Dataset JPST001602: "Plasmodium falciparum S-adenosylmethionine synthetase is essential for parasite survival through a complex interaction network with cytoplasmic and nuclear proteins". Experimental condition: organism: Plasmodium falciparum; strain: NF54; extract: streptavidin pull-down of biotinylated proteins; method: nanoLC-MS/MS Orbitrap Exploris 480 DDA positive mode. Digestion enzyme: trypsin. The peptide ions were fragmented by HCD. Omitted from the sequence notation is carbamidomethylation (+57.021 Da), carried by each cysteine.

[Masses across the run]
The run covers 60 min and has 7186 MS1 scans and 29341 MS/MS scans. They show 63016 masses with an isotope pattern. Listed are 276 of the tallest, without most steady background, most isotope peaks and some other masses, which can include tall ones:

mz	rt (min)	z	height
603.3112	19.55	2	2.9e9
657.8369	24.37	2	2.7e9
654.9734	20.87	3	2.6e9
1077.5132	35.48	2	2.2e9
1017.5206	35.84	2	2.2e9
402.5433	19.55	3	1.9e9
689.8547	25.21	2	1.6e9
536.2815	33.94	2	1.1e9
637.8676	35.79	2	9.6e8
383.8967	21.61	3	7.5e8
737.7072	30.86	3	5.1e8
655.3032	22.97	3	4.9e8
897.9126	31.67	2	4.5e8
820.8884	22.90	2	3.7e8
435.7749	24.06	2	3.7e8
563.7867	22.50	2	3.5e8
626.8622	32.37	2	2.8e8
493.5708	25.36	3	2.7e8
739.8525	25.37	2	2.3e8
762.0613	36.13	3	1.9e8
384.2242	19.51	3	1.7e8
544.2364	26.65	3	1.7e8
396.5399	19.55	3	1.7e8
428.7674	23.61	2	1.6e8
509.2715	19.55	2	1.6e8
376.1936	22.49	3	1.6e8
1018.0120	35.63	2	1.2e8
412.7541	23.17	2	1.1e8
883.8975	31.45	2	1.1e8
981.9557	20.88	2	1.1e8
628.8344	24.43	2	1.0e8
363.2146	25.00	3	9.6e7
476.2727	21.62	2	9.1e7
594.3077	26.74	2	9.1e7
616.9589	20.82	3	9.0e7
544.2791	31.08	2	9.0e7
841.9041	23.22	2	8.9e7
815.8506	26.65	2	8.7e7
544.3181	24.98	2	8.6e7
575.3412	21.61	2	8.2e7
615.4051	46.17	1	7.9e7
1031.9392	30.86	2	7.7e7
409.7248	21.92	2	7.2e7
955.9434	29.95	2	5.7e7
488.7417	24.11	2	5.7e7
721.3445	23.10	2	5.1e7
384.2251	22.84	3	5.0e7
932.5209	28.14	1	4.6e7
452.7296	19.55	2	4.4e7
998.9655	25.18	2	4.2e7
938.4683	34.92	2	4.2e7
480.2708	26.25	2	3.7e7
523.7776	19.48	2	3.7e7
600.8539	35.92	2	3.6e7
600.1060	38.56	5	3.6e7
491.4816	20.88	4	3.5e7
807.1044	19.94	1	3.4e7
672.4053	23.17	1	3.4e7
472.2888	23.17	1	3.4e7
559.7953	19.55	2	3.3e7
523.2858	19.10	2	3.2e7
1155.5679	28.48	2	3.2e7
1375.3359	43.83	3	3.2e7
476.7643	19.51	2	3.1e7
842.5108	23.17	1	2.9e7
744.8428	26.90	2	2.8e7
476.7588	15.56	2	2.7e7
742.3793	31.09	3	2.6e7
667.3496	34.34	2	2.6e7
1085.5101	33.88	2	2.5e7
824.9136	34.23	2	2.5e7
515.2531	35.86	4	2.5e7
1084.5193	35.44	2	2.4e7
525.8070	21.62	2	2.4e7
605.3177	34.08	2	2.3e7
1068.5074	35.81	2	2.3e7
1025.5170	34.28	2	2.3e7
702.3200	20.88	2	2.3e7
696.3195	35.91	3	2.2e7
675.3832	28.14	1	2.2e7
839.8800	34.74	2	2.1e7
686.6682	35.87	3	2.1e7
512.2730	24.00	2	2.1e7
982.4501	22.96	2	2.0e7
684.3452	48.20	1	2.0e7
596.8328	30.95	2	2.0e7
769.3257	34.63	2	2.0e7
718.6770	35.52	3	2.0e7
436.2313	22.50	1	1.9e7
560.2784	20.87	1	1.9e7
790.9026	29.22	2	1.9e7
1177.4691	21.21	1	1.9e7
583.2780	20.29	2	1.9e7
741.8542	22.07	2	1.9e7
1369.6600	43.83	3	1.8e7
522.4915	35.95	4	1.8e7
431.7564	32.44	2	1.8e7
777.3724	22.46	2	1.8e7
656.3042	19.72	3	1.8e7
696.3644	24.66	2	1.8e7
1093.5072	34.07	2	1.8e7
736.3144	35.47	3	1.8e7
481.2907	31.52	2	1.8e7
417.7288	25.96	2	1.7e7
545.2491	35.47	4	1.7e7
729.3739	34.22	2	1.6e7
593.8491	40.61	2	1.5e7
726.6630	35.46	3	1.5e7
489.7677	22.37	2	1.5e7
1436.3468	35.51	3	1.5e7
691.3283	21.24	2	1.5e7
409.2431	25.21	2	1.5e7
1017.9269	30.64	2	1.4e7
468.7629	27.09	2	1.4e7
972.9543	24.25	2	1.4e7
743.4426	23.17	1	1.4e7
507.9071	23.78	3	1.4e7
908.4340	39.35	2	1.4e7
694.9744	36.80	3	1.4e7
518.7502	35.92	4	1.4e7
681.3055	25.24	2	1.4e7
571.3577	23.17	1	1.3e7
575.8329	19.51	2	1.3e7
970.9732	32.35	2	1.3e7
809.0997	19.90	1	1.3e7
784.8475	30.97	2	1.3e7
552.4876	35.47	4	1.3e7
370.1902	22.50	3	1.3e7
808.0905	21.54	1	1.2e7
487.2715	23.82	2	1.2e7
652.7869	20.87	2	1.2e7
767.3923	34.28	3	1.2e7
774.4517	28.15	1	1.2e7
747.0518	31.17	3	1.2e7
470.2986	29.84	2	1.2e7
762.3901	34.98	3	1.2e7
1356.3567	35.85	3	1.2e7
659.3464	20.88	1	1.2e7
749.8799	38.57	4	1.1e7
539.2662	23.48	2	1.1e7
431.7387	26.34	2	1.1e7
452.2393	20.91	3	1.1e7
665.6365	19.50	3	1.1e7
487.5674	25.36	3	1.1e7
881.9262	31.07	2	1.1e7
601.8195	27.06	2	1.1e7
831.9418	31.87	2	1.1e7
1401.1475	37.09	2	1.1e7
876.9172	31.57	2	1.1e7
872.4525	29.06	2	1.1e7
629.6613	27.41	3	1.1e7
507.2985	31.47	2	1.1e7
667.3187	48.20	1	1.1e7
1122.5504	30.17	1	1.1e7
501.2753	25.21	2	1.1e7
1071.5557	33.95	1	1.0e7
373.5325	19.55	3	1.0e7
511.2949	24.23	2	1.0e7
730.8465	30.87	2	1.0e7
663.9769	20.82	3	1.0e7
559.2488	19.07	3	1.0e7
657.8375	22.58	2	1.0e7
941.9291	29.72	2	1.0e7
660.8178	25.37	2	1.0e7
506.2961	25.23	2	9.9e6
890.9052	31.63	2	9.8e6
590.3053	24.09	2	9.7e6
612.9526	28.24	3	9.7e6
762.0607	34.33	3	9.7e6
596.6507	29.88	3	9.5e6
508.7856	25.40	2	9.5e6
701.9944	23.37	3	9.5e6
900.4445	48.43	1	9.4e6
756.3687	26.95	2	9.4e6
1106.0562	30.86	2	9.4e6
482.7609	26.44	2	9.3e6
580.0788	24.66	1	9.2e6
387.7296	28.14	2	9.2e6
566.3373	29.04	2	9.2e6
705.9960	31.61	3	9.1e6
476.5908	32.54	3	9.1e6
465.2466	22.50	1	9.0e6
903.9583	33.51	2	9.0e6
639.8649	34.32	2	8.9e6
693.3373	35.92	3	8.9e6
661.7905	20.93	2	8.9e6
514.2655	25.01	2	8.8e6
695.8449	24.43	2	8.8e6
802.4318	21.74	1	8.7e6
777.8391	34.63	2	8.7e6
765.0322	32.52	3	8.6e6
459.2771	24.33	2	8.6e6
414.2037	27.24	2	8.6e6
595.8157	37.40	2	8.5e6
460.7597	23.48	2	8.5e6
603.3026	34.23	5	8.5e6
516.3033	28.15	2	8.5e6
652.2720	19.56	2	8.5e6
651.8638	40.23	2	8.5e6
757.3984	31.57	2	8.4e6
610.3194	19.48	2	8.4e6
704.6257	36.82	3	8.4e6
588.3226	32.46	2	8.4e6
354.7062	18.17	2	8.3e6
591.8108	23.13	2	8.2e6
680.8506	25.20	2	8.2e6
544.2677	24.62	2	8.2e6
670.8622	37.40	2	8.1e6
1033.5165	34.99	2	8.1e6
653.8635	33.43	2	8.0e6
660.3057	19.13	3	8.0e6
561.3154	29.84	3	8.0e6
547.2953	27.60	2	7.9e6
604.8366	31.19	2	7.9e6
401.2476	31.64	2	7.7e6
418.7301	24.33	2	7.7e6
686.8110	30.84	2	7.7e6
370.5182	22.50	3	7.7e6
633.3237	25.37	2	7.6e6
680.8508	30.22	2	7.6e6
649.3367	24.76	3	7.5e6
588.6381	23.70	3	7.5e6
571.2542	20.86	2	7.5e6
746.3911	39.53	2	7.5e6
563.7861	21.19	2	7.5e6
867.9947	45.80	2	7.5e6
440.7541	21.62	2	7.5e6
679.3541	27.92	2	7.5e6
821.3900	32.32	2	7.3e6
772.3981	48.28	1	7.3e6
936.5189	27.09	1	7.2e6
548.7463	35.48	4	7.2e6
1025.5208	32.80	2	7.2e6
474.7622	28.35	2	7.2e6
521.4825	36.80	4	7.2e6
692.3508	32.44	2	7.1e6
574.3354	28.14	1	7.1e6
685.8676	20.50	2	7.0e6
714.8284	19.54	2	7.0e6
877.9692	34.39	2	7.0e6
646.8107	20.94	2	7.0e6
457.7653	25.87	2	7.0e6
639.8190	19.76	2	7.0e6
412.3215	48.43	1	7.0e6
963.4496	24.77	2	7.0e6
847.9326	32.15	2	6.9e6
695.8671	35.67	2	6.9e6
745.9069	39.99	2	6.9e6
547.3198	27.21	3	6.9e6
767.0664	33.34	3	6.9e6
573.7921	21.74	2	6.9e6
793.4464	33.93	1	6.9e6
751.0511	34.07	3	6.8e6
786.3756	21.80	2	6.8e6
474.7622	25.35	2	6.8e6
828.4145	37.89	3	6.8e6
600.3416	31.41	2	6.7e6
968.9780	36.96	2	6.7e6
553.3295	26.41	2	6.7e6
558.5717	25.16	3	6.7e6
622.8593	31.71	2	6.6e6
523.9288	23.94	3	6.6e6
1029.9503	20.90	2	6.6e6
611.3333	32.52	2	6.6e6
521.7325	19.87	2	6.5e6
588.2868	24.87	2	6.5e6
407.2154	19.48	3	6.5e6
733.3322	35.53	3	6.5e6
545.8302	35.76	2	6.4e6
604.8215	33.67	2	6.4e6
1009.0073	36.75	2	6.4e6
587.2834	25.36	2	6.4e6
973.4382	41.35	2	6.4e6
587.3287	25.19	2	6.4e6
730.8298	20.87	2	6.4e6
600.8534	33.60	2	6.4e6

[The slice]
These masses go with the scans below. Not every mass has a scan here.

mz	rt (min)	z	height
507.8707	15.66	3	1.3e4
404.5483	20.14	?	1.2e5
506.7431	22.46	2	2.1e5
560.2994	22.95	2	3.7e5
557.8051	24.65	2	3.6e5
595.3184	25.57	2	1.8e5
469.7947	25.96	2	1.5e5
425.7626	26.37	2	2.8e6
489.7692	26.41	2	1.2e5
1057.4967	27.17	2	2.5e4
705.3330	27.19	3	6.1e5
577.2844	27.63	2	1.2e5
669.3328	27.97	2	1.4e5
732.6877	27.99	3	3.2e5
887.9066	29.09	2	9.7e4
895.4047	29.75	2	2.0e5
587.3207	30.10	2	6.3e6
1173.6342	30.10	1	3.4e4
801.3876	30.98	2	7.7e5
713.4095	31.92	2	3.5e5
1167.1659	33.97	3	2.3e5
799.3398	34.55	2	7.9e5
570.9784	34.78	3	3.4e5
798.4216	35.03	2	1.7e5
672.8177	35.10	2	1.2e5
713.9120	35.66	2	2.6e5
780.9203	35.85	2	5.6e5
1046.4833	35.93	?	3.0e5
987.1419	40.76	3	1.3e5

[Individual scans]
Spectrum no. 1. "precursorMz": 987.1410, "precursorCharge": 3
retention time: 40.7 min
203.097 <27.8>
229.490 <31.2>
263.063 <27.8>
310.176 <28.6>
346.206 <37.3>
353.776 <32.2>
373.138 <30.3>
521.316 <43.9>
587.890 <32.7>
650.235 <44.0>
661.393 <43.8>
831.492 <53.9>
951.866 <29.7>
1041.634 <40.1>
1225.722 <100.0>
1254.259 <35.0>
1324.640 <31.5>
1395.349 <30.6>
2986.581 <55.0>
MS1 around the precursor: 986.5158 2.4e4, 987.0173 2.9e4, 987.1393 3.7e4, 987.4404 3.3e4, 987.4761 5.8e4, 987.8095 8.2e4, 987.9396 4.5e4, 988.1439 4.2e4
Labelled peaks:
| m/z | ion |
|---|---|
| 346.206 | y3 |
| 521.316 | y10^2 |
| 661.393 | y6 |
| 831.492 | y8 |
| 1041.634 | y10 |
| 1225.722 | y12 |
Interpretation: SVLEDTDYGTFMMDEPSPIAVTTIAQK - 60%

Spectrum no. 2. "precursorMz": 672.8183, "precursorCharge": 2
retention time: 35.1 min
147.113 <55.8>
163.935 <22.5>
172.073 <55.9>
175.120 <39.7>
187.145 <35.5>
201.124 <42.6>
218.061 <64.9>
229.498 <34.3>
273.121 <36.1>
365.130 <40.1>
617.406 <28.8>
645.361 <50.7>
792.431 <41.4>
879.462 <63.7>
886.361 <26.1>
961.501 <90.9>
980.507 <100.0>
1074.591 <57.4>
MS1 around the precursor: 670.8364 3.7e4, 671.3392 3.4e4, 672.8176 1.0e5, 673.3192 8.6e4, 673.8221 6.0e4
Labelled peaks:
| m/z | ion |
|---|---|
| 175.120 | y1 |
| 218.061 | b2 |
| 365.130 | b3 |
| 645.361 | y5 |
| 792.431 | y6 |
| 879.462 | y7 |
| 980.507 | y8 |
Interpretation: CGFTSFEELVR - 99%

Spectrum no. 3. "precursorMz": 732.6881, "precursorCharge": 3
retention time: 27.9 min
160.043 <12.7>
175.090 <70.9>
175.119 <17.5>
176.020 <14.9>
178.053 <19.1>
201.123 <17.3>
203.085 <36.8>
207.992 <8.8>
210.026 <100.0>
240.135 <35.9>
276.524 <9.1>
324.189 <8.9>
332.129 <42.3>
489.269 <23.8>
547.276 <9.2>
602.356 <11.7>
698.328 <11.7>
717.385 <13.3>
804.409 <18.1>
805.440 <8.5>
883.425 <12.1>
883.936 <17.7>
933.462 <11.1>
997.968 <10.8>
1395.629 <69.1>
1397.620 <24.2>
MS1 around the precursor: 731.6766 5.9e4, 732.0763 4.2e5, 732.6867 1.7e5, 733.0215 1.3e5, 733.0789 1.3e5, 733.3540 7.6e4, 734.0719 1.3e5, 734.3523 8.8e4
Labelled peaks:
| m/z | ion |
|---|---|
| 175.090 | a2 |
| 203.085 | b2 |
| 332.129 | b3 |
| 489.269 | y5 |
| 602.356 | y6 |
| 698.328 | y13^2 |
| 717.385 | y7 |
| 804.409 | y8 |
| 883.425 | y16^2 |
| 1395.629 | y13 |
Interpretation: AMEVIEKPSEDYSDIGGLDK - 90%

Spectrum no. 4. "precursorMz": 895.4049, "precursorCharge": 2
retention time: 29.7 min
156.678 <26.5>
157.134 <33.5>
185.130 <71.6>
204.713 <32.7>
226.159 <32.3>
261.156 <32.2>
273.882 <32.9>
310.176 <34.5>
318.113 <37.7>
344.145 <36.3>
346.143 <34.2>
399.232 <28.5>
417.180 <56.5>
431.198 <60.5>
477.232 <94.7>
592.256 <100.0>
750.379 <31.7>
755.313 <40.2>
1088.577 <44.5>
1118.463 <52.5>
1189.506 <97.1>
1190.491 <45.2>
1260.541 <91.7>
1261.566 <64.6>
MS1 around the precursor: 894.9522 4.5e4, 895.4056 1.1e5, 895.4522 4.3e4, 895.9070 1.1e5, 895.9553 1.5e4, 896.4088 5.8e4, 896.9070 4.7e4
Labelled peaks:
| m/z | ion |
|---|---|
| 157.134 | a2 |
| 185.130 | b2 |
| 261.156 | y2 |
| 318.113 | internal-AMD |
| 346.143 | internal-MDV |
| 417.180 | internal-AMDV |
| 431.198 | b4 |
| 477.232 | y4 |
| 592.256 | y5 |
| 755.313 | y6 |
| 1118.463 | y9 |
| 1189.506 | y10 |
| 1260.541 | y11 |
Interpretation: IAMDVAASEFYN(+0.98)SENK - 99%

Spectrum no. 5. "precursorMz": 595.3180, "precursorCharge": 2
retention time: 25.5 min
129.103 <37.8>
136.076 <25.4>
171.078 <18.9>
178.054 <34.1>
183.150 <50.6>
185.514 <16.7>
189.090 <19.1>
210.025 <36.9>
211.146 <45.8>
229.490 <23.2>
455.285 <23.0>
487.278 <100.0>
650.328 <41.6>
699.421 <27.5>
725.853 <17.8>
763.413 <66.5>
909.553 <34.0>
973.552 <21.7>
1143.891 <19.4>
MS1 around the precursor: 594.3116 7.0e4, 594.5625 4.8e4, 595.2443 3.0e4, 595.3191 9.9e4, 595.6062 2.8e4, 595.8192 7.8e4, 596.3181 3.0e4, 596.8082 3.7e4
Labelled peaks:
| m/z | ion |
|---|---|
| 189.090 | a2 |
| 487.278 | y8^2 |
| 650.328 | y5 |
| 763.413 | y6 |
| 909.553 | y8-CH4SO |
| 973.552 | y8 |
Interpretation: TDPLIM(+15.99)NTIR - 90%

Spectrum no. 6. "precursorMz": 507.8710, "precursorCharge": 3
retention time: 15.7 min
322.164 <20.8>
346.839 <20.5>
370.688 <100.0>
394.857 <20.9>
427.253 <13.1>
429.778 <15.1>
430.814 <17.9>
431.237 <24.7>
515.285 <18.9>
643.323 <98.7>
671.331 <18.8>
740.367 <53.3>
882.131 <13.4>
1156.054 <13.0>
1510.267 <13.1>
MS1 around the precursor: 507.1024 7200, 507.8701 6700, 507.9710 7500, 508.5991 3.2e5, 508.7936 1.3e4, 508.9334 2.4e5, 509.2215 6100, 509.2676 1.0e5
Labelled peaks:
| m/z | ion |
|---|---|
| 370.688 | b7^2 |
| 740.367 | b7 |
Interpretation: NSQKPANEDSDDDS - 45%

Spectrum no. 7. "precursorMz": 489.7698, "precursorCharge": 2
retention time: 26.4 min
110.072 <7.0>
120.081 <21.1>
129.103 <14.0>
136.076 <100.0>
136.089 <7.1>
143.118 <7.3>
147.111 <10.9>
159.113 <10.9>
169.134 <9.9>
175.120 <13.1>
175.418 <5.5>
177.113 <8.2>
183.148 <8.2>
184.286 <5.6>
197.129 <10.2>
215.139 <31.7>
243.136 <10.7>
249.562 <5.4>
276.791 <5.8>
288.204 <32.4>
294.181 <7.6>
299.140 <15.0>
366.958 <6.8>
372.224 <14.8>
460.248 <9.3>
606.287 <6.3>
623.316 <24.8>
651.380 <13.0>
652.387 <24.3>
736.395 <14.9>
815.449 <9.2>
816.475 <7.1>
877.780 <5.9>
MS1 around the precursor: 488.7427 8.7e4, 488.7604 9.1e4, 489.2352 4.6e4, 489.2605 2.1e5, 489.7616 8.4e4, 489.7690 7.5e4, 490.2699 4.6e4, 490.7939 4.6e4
Labelled peaks:
| m/z | ion |
|---|---|
| 136.076 | imm(Y) |
| 175.120 | y1 |
| 215.139 | a2 |
| 243.136 | b2 |
| 288.204 | y2 |
| 460.248 | y4 |
| 606.287 | y5-NH3 |
| 623.316 | y5 |
| 736.395 | y6 |
Interpretation: ELIYGDIR - 85%

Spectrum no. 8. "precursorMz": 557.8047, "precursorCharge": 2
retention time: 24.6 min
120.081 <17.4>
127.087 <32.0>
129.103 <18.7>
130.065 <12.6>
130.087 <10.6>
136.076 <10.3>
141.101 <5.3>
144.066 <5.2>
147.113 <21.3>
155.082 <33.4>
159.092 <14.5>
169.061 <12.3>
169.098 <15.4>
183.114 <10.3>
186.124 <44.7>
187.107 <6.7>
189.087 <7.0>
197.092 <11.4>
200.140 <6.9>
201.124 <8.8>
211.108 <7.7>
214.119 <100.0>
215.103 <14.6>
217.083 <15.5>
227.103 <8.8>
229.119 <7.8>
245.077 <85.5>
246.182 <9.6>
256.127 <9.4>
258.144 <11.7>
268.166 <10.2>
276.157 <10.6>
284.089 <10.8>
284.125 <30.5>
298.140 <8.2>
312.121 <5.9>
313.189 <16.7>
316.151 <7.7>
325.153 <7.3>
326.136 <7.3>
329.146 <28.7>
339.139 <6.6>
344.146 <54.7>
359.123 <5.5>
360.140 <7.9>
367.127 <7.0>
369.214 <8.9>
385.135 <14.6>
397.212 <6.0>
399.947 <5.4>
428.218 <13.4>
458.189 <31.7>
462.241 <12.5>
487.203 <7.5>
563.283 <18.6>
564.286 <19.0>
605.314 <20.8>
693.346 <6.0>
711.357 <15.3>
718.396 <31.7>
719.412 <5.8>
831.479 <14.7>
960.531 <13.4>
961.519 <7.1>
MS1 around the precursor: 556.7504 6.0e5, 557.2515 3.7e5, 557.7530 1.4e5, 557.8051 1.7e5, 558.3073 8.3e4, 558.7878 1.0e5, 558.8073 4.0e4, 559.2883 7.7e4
Labelled peaks:
| m/z | ion |
|---|---|
| 127.087 | a2 |
| 129.103 | y1-H2O |
| 130.087 | y1-NH3 |
| 147.113 | y1 |
| 155.082 | b2 |
| 246.182 | y2 |
| 256.127 | a3 |
| 284.125 | b3 |
| 360.140 | internal-TEE |
| 369.214 | a4 |
| 397.212 | b4 |
| 605.314 | y5 |
| 718.396 | y6 |
| 831.479 | y7 |
| 960.531 | y8 |
Interpretation: GPEIITEEVK - 99%

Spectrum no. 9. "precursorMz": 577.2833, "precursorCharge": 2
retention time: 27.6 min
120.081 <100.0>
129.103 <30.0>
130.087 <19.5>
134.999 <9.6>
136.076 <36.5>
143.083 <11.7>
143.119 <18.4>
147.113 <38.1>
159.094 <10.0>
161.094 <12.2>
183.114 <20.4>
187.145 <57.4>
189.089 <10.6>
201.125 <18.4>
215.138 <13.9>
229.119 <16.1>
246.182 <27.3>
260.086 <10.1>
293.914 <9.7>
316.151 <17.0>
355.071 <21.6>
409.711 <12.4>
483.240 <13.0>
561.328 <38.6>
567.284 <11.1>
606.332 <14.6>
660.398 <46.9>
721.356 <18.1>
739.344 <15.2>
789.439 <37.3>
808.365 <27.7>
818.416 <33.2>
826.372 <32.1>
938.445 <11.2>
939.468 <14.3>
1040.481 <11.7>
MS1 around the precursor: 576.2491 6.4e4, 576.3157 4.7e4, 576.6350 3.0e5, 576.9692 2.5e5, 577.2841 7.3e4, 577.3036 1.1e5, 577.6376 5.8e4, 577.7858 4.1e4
Labelled peaks:
| m/z | ion |
|---|---|
| 120.081 | imm(F) |
| 129.103 | y1-H2O |
| 130.087 | y1-NH3 |
| 147.113 | y1 |
| 161.094 | a2 |
| 189.089 | b2 |
| 409.711 | y7^2 |
| 483.240 | y8^2 |
| 606.332 | y5 |
| 721.356 | y6 |
| 818.416 | y7 |
Interpretation: STFPDMNITK - 99%

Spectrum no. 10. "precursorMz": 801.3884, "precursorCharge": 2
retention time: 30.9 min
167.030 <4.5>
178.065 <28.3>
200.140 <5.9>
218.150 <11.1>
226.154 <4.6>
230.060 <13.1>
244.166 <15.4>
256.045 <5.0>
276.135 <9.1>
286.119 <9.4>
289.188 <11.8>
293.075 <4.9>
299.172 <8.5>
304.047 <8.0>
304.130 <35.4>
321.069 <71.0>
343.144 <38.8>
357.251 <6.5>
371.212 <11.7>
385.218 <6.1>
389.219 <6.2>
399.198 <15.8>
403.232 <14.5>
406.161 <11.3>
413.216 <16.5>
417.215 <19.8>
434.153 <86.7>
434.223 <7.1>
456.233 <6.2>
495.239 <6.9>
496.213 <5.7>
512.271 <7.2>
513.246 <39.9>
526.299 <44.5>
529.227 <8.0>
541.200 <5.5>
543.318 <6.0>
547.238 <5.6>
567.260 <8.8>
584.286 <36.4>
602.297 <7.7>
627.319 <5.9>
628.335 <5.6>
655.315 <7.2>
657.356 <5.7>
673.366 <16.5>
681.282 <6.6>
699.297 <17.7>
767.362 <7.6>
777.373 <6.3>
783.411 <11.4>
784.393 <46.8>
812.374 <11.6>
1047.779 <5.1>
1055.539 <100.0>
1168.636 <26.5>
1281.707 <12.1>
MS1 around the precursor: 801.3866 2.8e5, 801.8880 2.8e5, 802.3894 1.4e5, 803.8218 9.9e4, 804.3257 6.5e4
Labelled peaks:
| m/z | ion |
|---|---|
| 226.154 | y2-H2O |
| 244.166 | y2 |
| 293.075 | a2 |
| 321.069 | b2 |
| 357.251 | y3 |
| 406.161 | a3 |
| 434.153 | b3 |
| 529.227 | b4-H2O |
| 543.318 | y5 |
| 547.238 | b4 |
| 657.356 | y6 |
| 812.374 | b7-H2O |
| 1055.539 | y10 |
| 1281.707 | y12 |
Interpretation: CCILPSVDNADLPK - 99%

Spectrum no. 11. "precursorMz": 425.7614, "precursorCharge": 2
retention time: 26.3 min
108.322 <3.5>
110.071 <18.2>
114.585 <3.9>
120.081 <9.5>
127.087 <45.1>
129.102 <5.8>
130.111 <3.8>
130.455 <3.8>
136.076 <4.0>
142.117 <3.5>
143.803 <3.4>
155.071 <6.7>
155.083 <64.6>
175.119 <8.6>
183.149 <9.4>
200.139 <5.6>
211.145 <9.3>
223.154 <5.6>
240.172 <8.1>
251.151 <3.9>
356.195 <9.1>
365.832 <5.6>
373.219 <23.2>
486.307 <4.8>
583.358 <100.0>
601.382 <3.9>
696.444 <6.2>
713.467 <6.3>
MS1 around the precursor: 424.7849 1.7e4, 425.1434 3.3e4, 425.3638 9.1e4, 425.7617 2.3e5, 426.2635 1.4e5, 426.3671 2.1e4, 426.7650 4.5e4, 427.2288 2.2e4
Labelled peaks: no ion series assigned
Interpretation: no confident match

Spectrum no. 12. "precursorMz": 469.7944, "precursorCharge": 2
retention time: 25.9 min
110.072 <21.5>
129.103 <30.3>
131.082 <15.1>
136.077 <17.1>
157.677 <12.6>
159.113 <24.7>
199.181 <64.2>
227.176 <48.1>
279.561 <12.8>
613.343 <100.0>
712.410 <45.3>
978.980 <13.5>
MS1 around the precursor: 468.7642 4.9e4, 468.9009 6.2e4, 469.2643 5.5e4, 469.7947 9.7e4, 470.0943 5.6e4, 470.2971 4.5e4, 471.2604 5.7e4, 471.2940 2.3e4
Labelled peaks:
| m/z | ion |
|---|---|
| 199.181 | a2 |
| 227.176 | b2 |
| 613.343 | y5 |
| 712.410 | y6 |
Interpretation: IIVPLNNR - 70%

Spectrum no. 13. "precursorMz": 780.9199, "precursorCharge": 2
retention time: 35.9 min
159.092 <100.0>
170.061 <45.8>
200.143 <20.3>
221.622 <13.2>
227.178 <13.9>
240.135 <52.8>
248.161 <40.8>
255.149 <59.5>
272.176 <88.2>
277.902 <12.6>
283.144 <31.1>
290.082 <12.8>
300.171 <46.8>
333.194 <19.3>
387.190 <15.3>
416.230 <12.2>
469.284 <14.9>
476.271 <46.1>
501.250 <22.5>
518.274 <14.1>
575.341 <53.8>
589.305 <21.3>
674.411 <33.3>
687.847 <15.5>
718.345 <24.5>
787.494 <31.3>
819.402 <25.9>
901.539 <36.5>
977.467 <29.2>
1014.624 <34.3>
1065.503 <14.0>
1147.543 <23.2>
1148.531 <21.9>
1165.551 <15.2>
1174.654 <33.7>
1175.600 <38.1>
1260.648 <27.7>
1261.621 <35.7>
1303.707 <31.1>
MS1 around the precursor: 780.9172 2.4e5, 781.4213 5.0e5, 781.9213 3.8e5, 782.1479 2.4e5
Labelled peaks:
| m/z | ion |
|---|---|
| 240.135 | b3-H2O |
| 248.161 | y2 |
| 387.190 | b4 |
| 476.271 | y4 |
| 501.250 | internal-CLNL |
| 575.341 | y5 |
| 674.411 | y6 |
| 787.494 | y7 |
| 901.539 | y8 |
| 1014.624 | y9 |
| 1174.654 | y10 |
| 1303.707 | y11 |
Interpretation: GSIECLNLVVEVTK - 99%

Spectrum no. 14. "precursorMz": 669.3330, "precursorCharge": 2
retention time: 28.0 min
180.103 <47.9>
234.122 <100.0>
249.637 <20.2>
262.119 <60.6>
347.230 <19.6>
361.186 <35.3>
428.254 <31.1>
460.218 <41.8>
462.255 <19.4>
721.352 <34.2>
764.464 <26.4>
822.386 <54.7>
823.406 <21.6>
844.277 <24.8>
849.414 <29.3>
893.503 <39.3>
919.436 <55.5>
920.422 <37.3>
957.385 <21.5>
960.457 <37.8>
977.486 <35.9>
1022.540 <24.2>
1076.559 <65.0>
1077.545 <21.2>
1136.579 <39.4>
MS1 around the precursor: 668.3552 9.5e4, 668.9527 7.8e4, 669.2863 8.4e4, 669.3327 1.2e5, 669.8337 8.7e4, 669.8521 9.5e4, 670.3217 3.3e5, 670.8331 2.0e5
Labelled peaks:
| m/z | ion |
|---|---|
| 234.122 | a2 |
| 262.119 | b2 |
| 347.230 | y3 |
| 361.186 | b3 |
| 462.255 | y4 |
| 721.352 | y6 |
| 849.414 | y7 |
| 960.457 | y8-NH3 |
| 977.486 | y8 |
| 1076.559 | y9 |
Interpretation: NFVQQMQDISK - 99%

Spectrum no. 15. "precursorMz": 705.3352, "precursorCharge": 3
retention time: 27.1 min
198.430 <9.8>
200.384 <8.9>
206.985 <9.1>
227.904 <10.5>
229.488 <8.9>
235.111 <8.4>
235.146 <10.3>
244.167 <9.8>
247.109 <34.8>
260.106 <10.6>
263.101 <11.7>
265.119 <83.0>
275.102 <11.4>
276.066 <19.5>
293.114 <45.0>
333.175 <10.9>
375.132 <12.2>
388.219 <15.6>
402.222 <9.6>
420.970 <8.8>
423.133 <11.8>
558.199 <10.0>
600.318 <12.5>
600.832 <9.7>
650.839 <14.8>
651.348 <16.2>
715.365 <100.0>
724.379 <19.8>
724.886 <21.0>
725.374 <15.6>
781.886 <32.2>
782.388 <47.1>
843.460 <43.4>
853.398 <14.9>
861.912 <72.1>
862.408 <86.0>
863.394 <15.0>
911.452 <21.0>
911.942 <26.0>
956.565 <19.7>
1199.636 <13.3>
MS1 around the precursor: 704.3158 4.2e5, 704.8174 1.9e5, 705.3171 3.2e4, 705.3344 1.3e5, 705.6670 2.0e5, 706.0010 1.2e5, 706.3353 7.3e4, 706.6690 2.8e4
Labelled peaks:
| m/z | ion |
|---|---|
| 244.167 | y2 |
| 260.106 | internal-VC |
| 265.119 | a2 |
| 275.102 | b2-H2O |
| 276.066 | internal-CD |
| 293.114 | b2 |
| 375.132 | internal-VCD |
| 388.219 | y4 |
| 423.133 | internal-CDF |
| 600.318 | y11^2 |
| 650.839 | y12^2 |
| 715.365 | y7 |
| 724.379 | y13^2 |
| 724.886 | y13^2 M+1 |
| 781.886 | y14^2 |
| 782.388 | y14^2 M+1 |
| 843.460 | y8 |
| 853.398 | y15-NH3^2 |
| 861.912 | y15^2 |
| 862.408 | y15^2 M+1 |
| 911.452 | y16^2 |
| 1199.636 | y11 |
Interpretation: EYVCDFTDQLKPTESGPK - 99%

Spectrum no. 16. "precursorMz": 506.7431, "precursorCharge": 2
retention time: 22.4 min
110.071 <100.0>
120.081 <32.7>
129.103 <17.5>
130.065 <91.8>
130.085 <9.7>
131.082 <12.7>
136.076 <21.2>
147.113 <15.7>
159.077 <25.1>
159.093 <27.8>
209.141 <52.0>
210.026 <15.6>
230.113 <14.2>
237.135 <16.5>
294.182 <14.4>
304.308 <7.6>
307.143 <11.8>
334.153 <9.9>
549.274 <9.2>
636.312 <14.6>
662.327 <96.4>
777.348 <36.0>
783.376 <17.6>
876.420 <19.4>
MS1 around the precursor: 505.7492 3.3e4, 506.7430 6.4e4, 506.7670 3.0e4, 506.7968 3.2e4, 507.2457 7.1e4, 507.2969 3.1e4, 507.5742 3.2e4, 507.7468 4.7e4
Labelled peaks:
| m/z | ion |
|---|---|
| 120.081 | imm(F) |
| 129.103 | y1-H2O |
| 130.085 | y1-NH3 |
| 131.082 | a2 |
| 147.113 | y1 |
| 159.077 | b2 |
| 230.113 | b3 |
| 307.143 | y2 |
| 549.274 | y4 |
| 636.312 | y5 |
| 783.376 | y6 |
Interpretation: TGAFSELCK - 99%

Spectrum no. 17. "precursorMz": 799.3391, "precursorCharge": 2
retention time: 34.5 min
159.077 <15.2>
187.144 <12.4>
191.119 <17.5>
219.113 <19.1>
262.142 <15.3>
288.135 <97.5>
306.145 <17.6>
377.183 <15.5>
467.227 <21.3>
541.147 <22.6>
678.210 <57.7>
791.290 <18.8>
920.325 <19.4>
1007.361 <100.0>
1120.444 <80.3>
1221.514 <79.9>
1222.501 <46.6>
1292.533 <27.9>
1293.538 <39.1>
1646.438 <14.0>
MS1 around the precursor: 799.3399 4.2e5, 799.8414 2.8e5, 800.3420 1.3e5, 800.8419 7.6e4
Labelled peaks: no ion series assigned
Interpretation: unidentified

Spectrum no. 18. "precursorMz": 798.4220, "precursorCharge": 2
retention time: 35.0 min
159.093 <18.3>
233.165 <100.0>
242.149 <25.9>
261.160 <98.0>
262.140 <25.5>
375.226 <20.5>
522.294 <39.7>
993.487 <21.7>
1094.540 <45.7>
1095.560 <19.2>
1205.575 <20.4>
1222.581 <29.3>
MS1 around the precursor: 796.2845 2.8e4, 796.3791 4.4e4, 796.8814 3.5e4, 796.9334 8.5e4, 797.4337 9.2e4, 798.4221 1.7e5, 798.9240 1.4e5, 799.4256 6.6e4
Labelled peaks:
| m/z | ion |
|---|---|
| 233.165 | a2 |
| 242.149 | internal-LQ |
| 261.160 | b2 |
| 262.140 | y2 |
| 375.226 | y3 |
| 522.294 | y4 |
| 993.487 | y8 |
| 1094.540 | y9 |
| 1205.575 | y10-NH3 |
| 1222.581 | y10 |
Interpretation: IFLQTDNEIFIDK - 99%

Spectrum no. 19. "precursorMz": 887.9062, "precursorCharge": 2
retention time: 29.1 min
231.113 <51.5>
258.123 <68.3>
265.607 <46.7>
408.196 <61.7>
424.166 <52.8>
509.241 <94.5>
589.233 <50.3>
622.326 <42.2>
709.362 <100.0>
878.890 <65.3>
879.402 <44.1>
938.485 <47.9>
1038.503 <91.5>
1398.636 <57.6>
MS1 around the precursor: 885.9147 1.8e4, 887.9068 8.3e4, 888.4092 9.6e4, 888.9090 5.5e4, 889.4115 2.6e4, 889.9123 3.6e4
Labelled peaks:
| m/z | ion |
|---|---|
| 258.123 | b2-H2O |
| 408.196 | y3 |
| 509.241 | y4 |
| 589.233 | b5-NH3 |
| 622.326 | y5 |
| 709.362 | y6 |
| 878.890 | p-H2O^2 |
| 879.402 | p-NH3^2 |
| 1038.503 | y9 |
| 1398.636 | y12 |
Interpretation: QFTNDMTDISITCTK - 90%

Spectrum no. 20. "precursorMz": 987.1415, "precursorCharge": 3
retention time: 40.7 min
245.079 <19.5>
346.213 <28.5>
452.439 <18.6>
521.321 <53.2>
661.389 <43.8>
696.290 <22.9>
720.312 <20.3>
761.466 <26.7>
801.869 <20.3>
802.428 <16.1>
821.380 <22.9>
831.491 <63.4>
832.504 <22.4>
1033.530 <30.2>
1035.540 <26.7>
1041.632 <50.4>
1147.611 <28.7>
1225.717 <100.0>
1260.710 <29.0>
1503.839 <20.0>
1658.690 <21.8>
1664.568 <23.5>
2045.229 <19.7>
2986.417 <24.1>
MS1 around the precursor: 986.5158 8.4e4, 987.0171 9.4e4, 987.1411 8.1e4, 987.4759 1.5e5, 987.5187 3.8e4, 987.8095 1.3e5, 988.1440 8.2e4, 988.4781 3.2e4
Labelled peaks:
| m/z | ion |
|---|---|
| 245.079 | internal-ED |
| 346.213 | y3 |
| 521.321 | y10^2 |
| 661.389 | y6 |
| 831.491 | y8 |
| 1041.632 | y10 |
| 1225.717 | y12 |
Interpretation: SVLEDTDYGTFMMDEPSPIAVTTIAQK - 60%

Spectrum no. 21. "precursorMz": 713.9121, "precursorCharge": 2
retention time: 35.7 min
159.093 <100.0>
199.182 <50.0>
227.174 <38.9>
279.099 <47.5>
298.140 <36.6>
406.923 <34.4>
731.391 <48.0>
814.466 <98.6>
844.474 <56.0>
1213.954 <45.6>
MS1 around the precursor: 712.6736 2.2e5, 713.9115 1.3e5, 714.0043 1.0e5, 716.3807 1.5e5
Labelled peaks:
| m/z | ion |
|---|---|
| 199.182 | a2 |
| 227.174 | b2 |
| 731.391 | y6 |
| 844.474 | y7 |
Interpretation: LLNELLIEDNIK - 90%

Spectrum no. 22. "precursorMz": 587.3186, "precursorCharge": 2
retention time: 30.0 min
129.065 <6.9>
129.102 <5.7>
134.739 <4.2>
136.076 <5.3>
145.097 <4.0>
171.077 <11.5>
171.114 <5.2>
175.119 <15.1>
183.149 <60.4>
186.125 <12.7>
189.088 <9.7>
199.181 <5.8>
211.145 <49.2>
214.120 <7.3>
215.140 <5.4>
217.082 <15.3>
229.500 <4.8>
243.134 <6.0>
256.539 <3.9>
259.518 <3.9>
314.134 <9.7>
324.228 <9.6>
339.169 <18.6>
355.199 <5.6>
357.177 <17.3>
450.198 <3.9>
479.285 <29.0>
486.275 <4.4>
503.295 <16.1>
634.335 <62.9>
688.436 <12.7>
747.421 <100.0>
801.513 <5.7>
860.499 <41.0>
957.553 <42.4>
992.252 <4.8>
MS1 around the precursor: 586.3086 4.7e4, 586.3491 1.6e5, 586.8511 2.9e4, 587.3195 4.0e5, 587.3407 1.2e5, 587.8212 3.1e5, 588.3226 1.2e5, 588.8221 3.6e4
Relative to scan 5, the neutral mass is about 16.00 Da lighter. Shifted by that mass, divided by the ion's charge: scan 5's y5 to 634.335, y6 to 747.421, y8 to 957.553, y8^2 to 479.285.
Labelled peaks:
| m/z | ion |
|---|---|
| 175.119 | y1 |
| 183.149 | internal-PL-CO |
| 189.088 | a2 |
| 211.145 | internal-PL |
| 215.140 | internal-TI |
| 217.082 | b2 |
| 314.134 | b3 |
| 324.228 | internal-PLI |
| 479.285 | y8^2 |
| 486.275 | y4-NH3 |
| 503.295 | y4 |
| 634.335 | y5 |
| 747.421 | y6 |
| 860.499 | y7 |
| 957.553 | y8 |
Interpretation: TDPLIMNTIR - 99%

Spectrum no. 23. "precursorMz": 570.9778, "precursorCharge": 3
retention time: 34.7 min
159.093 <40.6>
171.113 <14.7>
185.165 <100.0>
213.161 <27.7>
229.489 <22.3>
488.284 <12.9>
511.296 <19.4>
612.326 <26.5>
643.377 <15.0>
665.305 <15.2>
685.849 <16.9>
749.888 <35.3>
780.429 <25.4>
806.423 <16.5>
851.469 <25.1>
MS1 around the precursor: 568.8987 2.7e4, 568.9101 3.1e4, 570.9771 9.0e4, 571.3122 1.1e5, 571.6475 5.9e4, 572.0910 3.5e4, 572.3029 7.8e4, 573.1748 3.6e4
Labelled peaks: no ion series assigned
Interpretation: none found

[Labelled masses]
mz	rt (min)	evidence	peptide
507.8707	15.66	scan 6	NSQKPANEDSDDDS (only a guess)
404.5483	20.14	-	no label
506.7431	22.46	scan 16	TGAFSELCK
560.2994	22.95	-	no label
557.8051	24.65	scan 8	GPEIITEEVK
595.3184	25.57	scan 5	TDPLIM(+15.99)NTIR
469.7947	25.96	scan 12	IIVPLNNR (uncertain)
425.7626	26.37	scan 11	no label
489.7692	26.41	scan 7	ELIYGDIR
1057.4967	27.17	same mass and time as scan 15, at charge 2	EYVCDFTDQLKPTESGPK
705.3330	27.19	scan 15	EYVCDFTDQLKPTESGPK
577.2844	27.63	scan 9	STFPDMNITK
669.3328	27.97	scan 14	NFVQQMQDISK
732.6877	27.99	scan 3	AMEVIEKPSEDYSDIGGLDK
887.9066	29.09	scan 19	QFTNDMTDISITCTK
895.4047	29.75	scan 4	IAMDVAASEFYN(+0.98)SENK
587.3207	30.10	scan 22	TDPLIMNTIR
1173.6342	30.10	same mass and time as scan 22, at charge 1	TDPLIMNTIR
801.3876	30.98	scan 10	CCILPSVDNADLPK
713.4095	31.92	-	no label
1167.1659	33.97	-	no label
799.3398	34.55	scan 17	no label
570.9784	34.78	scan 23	no label
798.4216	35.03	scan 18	IFLQTDNEIFIDK
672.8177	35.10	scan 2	CGFTSFEELVR
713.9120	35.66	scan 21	LLNELLIEDNIK
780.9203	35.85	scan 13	GSIECLNLVVEVTK
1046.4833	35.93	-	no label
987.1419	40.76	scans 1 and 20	SVLEDTDYGTFMMDEPSPIAVTTIAQK (uncertain)